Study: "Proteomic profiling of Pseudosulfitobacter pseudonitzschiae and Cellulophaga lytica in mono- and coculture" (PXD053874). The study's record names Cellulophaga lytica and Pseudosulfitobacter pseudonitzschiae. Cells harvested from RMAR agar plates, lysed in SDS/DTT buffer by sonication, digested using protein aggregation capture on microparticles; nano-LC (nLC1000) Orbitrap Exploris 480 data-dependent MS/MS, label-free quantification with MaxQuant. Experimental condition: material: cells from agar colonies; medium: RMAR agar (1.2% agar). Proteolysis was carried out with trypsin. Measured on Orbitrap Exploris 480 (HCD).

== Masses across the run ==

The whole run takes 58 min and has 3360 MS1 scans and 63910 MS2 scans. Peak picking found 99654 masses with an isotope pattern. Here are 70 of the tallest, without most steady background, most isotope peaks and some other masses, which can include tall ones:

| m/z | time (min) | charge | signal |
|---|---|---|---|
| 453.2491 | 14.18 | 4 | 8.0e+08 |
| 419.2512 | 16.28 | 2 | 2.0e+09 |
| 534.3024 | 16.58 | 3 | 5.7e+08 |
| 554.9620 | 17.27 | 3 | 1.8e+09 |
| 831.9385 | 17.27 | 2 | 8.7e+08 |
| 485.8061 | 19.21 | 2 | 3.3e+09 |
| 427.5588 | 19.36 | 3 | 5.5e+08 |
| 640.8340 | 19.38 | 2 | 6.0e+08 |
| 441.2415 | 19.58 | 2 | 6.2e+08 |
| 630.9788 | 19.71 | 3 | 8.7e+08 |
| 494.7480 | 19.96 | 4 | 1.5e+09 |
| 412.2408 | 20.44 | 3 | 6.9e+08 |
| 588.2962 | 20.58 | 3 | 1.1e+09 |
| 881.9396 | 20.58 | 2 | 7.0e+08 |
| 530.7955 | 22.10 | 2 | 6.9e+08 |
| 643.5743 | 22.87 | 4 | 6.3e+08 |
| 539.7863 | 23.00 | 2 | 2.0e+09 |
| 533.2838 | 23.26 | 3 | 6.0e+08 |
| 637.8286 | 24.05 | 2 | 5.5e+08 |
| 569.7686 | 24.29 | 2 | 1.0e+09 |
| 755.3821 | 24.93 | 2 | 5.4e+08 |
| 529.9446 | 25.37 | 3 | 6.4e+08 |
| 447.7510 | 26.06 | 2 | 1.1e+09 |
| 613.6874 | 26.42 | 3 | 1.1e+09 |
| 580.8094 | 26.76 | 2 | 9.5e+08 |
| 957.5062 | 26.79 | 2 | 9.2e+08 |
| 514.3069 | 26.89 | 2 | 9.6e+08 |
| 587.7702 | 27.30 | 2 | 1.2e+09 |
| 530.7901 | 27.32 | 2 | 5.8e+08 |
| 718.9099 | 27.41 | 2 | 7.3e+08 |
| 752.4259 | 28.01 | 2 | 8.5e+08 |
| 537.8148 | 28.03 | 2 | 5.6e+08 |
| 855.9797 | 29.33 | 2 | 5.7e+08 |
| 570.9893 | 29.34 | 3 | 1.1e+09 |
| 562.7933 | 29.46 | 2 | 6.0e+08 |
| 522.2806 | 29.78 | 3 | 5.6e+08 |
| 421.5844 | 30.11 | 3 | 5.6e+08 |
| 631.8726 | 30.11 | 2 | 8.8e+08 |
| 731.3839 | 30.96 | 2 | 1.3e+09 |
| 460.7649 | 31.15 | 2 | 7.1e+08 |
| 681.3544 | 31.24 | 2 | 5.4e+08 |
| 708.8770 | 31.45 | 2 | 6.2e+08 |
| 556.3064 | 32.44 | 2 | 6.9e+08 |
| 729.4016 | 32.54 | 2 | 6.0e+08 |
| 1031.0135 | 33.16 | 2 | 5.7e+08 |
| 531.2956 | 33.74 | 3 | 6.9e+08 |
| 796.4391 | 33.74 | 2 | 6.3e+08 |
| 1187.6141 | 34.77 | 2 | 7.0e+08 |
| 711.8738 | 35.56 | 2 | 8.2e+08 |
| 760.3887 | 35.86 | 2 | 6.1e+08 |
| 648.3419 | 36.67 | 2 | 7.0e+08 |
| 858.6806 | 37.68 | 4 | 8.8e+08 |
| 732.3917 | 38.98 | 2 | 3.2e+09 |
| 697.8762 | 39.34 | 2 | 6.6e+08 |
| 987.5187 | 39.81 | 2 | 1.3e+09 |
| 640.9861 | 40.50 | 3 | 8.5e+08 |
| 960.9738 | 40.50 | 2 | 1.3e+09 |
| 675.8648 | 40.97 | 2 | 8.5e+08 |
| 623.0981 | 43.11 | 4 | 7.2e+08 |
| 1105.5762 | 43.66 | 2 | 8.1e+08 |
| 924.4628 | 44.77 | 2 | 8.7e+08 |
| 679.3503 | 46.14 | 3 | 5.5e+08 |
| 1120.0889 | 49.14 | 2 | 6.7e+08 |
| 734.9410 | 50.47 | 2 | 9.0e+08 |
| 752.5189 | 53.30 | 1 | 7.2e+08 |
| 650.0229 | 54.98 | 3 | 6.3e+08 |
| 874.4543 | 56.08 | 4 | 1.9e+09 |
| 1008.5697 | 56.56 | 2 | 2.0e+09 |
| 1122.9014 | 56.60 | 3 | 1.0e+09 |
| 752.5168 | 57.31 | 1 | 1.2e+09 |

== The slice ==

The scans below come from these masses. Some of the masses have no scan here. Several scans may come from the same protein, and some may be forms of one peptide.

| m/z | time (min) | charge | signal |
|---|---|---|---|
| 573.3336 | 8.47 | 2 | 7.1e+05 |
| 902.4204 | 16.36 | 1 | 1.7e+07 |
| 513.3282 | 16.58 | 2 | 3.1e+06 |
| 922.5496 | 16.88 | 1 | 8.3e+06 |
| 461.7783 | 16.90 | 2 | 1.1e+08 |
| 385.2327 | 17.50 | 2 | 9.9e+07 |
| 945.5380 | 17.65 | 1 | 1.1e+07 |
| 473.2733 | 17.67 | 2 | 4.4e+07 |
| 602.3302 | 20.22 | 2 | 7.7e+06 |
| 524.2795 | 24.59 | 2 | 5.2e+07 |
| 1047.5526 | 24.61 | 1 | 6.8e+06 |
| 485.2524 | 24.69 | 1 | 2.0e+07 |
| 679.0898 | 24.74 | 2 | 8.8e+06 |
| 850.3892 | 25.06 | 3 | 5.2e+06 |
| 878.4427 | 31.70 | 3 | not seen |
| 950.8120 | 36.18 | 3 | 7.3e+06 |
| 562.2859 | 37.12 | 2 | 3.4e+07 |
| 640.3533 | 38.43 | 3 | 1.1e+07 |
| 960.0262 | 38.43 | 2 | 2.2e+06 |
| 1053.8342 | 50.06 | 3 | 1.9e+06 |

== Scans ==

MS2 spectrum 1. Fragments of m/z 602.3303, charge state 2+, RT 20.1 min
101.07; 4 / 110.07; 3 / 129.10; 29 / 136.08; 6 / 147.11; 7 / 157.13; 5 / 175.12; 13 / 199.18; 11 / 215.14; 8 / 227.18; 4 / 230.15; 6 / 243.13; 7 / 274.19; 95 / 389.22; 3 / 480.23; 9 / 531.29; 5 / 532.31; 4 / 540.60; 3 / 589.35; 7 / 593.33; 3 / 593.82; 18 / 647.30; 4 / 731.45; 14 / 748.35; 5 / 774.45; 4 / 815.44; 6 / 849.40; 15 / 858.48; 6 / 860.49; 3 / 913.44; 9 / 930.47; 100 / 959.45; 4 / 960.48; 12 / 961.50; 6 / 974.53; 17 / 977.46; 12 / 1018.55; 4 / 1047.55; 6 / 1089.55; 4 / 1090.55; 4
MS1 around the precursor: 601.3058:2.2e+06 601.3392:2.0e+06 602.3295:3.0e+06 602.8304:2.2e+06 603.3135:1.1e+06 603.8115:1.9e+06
Likeliest peptide: RGYVIPEDVR (almost certain)
Source protein: ATPase associated with various cellular activities AAA_3 (Celly_1139, F0RFL9)
Marked peaks:
930.47  b8
274.19  y2
593.82  precursor-NH3++
175.12  y1
913.44  b8-NH3
589.35  b5
136.08  immonium Y
1047.55  y9
815.44  b7
593.33  precursor-H2O++
389.22  y3

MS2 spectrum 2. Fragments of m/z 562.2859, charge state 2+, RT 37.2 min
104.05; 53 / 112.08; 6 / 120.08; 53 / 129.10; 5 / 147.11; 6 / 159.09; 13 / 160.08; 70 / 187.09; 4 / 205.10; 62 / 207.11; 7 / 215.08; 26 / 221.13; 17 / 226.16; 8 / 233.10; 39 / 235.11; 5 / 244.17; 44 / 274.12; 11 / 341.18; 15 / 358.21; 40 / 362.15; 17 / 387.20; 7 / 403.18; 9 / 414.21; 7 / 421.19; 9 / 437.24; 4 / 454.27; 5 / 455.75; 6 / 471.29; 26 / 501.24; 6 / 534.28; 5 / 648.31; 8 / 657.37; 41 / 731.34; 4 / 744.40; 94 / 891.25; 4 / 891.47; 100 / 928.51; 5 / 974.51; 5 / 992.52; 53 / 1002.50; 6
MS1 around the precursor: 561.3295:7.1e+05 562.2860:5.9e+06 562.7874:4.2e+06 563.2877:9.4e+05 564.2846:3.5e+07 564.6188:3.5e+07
Likeliest peptide: no peptide assigned

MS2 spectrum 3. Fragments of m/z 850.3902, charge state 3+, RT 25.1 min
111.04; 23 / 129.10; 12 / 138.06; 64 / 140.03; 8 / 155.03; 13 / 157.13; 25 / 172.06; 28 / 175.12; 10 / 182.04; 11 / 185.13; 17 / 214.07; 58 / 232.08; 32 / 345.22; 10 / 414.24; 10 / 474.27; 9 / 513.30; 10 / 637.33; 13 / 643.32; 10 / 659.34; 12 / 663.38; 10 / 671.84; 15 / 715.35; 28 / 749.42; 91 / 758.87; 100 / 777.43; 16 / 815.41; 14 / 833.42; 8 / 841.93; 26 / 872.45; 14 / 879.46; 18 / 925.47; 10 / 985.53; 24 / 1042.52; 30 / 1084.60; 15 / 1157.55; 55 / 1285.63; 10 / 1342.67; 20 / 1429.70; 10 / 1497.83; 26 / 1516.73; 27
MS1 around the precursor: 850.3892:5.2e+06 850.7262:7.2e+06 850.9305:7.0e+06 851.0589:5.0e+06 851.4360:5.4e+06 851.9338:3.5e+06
Likeliest peptide: unknown
Part of the spectrum fits: AISSGKDYELYEAVR, charge 2, m/z 850.93; its peaks: y1 175.12, b2 185.13, y3 345.22, y4 474.27, y5 637.33, b7 659.34, y7 879.46, y8 1042.52, y9 1157.55, y10 1285.63, y11 1342.67, y12 1429.70, y13 1516.73

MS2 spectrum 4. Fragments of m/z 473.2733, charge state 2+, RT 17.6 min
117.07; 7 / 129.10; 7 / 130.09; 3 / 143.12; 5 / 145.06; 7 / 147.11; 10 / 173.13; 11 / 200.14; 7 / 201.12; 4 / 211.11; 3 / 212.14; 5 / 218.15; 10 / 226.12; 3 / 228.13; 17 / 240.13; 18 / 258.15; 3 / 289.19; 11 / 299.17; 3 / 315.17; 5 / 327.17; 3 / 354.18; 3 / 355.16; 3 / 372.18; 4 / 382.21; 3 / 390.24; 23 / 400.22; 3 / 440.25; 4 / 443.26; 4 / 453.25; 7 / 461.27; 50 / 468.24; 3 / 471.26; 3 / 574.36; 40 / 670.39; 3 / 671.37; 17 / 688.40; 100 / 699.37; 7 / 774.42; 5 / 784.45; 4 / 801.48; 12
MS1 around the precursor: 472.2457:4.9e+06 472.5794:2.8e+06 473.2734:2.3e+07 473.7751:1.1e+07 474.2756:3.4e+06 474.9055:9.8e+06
Likeliest peptide: GSINLATAAK (almost certain)
Source protein: ATPase associated with various cellular activities AAA_3 (Celly_1139, F0RFL9)
Marked peaks:
688.40  y7
461.27  y5
574.36  y6
390.24  y4
240.13  b3-H2O
228.13  internal-IN
671.37  y7-NH3
801.48  y8
289.19  y3
147.11  y1
218.15  y2
129.10  y1-H2O
200.14  y2-H2O
145.06  b2
117.07  a2
315.17  internal-SIN
784.45  y8-NH3
443.26  y5-H2O
201.12  y2-NH3
354.18  b4-H2O
299.17  internal-NLA
355.16  b4-NH3
468.24  b5-NH3
130.09  y1-NH3
670.39  y7-H2O
258.15  b3
400.22  internal-NLAT

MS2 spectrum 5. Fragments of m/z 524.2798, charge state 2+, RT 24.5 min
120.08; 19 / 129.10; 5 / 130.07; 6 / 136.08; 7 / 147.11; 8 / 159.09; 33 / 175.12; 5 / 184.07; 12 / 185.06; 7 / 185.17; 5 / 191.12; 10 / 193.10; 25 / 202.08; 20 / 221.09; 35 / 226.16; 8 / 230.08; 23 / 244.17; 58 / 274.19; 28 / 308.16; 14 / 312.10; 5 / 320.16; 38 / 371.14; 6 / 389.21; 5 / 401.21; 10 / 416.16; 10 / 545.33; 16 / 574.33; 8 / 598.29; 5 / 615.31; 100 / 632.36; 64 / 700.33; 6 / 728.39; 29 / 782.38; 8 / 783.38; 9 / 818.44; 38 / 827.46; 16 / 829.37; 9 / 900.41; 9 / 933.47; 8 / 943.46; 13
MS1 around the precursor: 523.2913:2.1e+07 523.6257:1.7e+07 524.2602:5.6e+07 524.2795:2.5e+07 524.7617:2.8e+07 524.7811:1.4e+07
Against scan 1, this peptide measures about 156.10 Da lighter. The peaks in common include that scan's y1, y2 and y3.
Likeliest peptide: GYVIPEDVR (almost certain)
Source protein: ATPase associated with various cellular activities AAA_3 (Celly_1139, F0RFL9)
Marked peaks:
615.31  y5
320.16  b3
221.09  b2
728.39  y6
274.19  y2
193.10  a2
827.46  y7
308.16  y5++
136.08  immonium Y
175.12  y1
389.21  y3
Probable co-eluting peptide: NDWSSTLPK, charge 2, m/z 524.26; its peaks: y1 147.11, b2 230.08, y2 244.17, b3 416.16, y5 545.33, y6 632.36, y7 818.44, y8 933.47

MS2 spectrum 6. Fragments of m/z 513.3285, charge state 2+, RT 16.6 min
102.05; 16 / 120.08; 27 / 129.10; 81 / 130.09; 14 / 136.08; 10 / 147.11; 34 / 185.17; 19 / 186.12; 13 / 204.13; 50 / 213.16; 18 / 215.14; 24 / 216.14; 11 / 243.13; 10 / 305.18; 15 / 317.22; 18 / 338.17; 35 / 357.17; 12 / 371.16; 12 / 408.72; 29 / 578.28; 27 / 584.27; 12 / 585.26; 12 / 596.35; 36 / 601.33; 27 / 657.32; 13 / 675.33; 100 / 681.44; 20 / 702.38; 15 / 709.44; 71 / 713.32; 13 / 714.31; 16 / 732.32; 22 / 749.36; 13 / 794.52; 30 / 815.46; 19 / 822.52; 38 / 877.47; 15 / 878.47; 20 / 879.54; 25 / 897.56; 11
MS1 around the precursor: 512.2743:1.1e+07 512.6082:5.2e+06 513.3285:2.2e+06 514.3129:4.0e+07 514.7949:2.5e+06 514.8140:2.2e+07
Likeliest peptide: SPIARALIGK (highly likely)
Source protein: Transcription elongation factor GreA (greA, A0A221K300, Pseudosulfitobacter pseudonitzschiae)
Marked peaks:
129.10  y1-H2O
709.44  b7
204.13  y2
822.52  b8
596.35  b6
147.11  y1
794.52  a8
879.54  b9
681.44  a7
317.22  y3
130.09  y1-NH3
186.12  y2-H2O

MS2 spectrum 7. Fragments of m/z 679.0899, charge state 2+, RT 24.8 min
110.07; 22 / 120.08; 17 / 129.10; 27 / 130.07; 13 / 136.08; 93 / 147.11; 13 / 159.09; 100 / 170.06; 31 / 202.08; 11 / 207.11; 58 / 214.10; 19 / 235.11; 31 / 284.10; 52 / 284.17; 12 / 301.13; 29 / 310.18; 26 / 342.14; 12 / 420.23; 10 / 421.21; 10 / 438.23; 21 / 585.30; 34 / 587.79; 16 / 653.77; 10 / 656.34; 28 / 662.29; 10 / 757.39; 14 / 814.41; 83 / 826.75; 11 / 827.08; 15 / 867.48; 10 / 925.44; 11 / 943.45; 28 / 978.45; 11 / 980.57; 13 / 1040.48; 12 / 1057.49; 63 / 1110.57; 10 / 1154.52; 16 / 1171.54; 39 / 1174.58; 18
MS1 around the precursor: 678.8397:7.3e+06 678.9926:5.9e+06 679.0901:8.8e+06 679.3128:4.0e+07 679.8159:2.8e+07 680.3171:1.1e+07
Likeliest peptide: not identified

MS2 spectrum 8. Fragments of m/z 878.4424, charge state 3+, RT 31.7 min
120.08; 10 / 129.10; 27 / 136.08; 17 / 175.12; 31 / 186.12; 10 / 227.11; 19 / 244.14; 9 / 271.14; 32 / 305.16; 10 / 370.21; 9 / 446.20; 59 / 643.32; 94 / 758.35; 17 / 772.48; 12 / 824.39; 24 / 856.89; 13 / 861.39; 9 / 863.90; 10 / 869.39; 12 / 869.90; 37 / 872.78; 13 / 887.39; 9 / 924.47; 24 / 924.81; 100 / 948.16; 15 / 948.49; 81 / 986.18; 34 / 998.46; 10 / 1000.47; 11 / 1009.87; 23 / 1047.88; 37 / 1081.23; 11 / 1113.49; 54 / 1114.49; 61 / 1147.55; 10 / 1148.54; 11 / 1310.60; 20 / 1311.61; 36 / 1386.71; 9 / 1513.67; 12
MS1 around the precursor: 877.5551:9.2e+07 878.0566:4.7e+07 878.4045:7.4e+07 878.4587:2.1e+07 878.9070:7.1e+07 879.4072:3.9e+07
Likeliest peptide: no reliable match
Part of the spectrum fits: SRSDYFLEDGTYFR, charge 2, m/z 878.40; its peaks: y1 175.12, b2 244.14, b4 446.20, y5 643.32, y6 758.35, y7 887.39, b8 998.46, y8 1000.47, b9 1113.49, y9 1147.55, y10 1310.60

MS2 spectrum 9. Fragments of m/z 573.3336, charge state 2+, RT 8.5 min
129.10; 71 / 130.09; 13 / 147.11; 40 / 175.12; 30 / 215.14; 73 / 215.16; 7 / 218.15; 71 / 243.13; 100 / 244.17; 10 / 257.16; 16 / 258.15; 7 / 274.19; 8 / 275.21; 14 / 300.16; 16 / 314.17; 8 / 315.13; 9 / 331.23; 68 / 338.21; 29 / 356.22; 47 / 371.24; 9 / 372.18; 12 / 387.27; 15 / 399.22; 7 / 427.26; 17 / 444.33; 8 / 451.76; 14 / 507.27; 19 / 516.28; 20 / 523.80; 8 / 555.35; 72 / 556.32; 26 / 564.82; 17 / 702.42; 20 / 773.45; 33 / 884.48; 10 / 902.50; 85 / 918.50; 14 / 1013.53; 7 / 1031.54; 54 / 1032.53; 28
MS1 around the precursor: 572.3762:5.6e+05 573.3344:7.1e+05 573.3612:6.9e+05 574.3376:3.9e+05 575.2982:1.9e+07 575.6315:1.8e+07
Likeliest peptide: no confident match

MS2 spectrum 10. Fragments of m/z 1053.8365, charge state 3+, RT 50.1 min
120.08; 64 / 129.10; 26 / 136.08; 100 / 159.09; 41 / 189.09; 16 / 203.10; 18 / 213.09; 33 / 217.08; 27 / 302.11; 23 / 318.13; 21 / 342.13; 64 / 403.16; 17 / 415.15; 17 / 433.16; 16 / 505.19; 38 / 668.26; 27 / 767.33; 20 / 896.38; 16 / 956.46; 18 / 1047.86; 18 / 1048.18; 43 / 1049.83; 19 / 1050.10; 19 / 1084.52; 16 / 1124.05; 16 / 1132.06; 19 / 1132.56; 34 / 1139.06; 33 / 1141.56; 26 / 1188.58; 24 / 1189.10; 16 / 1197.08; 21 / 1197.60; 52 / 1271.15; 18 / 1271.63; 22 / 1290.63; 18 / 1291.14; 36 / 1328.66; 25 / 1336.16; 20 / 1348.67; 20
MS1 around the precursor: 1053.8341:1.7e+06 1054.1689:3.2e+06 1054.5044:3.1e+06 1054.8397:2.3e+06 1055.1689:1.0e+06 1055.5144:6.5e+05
Likeliest peptide: unidentified

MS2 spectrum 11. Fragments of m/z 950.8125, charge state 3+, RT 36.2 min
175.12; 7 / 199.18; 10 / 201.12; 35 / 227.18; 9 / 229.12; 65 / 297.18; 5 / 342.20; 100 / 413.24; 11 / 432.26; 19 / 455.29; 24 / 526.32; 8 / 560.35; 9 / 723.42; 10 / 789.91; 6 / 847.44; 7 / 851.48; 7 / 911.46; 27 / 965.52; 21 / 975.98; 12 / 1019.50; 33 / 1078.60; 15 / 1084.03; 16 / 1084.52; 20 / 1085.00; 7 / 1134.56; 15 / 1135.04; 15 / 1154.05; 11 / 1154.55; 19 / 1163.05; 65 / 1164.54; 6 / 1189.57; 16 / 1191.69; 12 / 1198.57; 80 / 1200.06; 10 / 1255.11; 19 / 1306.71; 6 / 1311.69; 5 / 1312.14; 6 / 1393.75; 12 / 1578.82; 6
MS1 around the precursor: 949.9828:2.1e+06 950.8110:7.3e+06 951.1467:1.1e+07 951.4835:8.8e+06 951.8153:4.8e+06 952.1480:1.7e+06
Likeliest peptide: none found

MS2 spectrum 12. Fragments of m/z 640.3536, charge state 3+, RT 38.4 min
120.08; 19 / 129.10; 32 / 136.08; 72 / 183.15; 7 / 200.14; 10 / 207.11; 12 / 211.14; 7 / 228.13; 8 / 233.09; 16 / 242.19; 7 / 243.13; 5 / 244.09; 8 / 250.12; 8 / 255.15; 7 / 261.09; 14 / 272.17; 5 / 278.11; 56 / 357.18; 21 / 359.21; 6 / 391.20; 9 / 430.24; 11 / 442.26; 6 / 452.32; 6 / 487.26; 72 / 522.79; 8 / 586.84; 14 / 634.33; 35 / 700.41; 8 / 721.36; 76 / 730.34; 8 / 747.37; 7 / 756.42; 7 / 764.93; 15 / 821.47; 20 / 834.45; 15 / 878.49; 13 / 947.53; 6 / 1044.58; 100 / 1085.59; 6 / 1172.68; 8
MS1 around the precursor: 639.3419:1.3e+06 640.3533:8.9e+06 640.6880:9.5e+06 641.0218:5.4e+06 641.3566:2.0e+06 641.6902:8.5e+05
Likeliest peptide: YNLENLKPLISFGASPR (almost certain)
Source protein: ATPase associated with various cellular activities AAA_3 (Celly_1139, F0RFL9)
Marked peaks:
1044.58  y10
721.36  y7
487.26  y5
136.08  immonium Y
278.11  b2
634.33  y6
357.18  internal-NLE
821.47  y15++
120.08  immonium F
834.45  y8
764.93  y14++
586.84  y11++
261.09  b2-NH3
878.49  y16++
207.11  y4-NH3++
430.24  y4
200.14  internal-NL-CO
391.20  b3
700.41  y13++
730.34  b6-NH3
244.09  internal-EN
228.13  internal-NL
250.12  a2
522.79  y10++
1172.68  y11
211.14  internal-PL
242.19  internal-LK
255.15  y2-NH3
183.15  internal-PL-CO
756.42  y14-NH3++
747.37  b6
452.32  internal-LKPL
947.53  y9
359.21  y3
1085.59  b9
243.13  internal-LE
272.17  y2

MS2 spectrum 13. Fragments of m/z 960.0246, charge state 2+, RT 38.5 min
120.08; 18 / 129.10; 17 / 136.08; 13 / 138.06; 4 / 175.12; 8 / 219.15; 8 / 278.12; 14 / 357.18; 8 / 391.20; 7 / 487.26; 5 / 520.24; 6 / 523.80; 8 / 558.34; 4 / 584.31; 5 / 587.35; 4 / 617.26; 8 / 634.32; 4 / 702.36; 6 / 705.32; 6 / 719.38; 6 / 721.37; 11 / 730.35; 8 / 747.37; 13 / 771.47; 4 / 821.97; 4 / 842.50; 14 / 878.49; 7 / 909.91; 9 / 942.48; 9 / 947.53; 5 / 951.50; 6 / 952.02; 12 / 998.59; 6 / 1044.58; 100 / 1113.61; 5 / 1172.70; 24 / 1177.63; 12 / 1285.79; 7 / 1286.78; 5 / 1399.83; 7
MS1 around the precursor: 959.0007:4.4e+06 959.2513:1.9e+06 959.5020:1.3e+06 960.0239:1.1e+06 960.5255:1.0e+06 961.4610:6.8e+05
The same neutral mass as scan 12, in a different charge state and at about the same time. Shared peaks include scan 12's b6, y5, y6, y7, y9, y10, y11 and y16++.
Likeliest peptide: YNLENLKPLISFGASPR (almost certain)
Source protein: ATPase associated with various cellular activities AAA_3 (Celly_1139, F0RFL9)
Marked peaks:
1044.58  y10
1172.70  y11
120.08  immonium F
278.12  b2
747.37  b6
136.08  immonium Y
721.37  y7
357.18  internal-NLE
175.12  y1
730.35  b6-NH3
617.26  b5-NH3
391.20  b3
878.49  y16++
951.50  precursor-NH3++
520.24  b4
719.38  a6
487.26  y5
947.53  y9
634.32  y6

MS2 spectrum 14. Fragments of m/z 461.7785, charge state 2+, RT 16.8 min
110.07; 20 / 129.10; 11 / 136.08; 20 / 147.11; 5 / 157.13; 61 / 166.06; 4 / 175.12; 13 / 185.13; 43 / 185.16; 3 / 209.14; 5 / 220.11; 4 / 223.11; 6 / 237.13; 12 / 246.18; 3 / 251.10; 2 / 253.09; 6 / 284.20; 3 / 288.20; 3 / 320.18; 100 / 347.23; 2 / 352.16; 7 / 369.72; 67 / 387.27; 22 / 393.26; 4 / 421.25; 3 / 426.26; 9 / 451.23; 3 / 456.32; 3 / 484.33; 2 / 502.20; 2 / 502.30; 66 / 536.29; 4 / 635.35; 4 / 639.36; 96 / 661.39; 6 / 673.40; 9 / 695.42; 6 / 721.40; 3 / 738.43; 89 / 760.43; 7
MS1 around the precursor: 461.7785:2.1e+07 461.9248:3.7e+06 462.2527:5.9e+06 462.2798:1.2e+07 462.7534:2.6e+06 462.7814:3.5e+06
Likeliest peptide: AIVHDVLR (almost certain)
Source protein: ATPase associated with various cellular activities AAA_3 (Celly_1139, F0RFL9)
Marked peaks:
320.18  y5++
639.36  y5
738.43  y6
369.72  y6++
502.30  y4
157.13  a2
185.13  b2
387.27  y3
110.07  immonium H
175.12  y1
237.13  internal-VH
426.26  y7++
352.16  internal-VHD
253.09  internal-HD
209.14  internal-VH-CO
393.26  a4
635.35  b6
536.29  b5
284.20  b3
721.40  y6-NH3
288.20  y2
451.23  internal-VHDV
421.25  b4

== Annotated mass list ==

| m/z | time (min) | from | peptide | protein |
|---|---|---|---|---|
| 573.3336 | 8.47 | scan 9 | unknown | - |
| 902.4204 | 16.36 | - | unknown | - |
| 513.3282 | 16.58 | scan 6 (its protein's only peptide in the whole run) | SPIARALIGK | greA (rests on one peptide) |
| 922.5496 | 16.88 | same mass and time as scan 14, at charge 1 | AIVHDVLR | ATPase associated with various cellular activities AAA_3 (F0RFL9) |
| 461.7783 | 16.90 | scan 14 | AIVHDVLR | ATPase associated with various cellular activities AAA_3 (F0RFL9) |
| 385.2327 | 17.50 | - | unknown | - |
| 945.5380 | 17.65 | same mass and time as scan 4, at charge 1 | GSINLATAAK | ATPase associated with various cellular activities AAA_3 (F0RFL9) |
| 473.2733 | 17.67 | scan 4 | GSINLATAAK | ATPase associated with various cellular activities AAA_3 (F0RFL9) |
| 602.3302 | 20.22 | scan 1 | RGYVIPEDVR | ATPase associated with various cellular activities AAA_3 (F0RFL9) |
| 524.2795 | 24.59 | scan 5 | GYVIPEDVR | ATPase associated with various cellular activities AAA_3 (F0RFL9) |
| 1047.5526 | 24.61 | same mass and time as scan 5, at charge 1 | GYVIPEDVR | ATPase associated with various cellular activities AAA_3 (F0RFL9) |
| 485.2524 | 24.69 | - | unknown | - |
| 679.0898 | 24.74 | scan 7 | unknown | - |
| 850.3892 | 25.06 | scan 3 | unknown | - |
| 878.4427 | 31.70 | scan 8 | unknown | - |
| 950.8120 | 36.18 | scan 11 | unknown | - |
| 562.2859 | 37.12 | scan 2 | unknown | - |
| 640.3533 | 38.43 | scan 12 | YNLENLKPLISFGASPR | ATPase associated with various cellular activities AAA_3 (F0RFL9) |
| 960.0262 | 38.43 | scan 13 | YNLENLKPLISFGASPR | ATPase associated with various cellular activities AAA_3 (F0RFL9) |
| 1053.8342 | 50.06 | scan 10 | unknown | - |

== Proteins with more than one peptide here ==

- Scans 1, 4, 5, 12, 13 and 14: 5 peptides of ATPase associated with various cellular activities AAA_3 (Celly_1139, F0RFL9). These scans cover residues 252-278 and 286-303 of its 333 residues.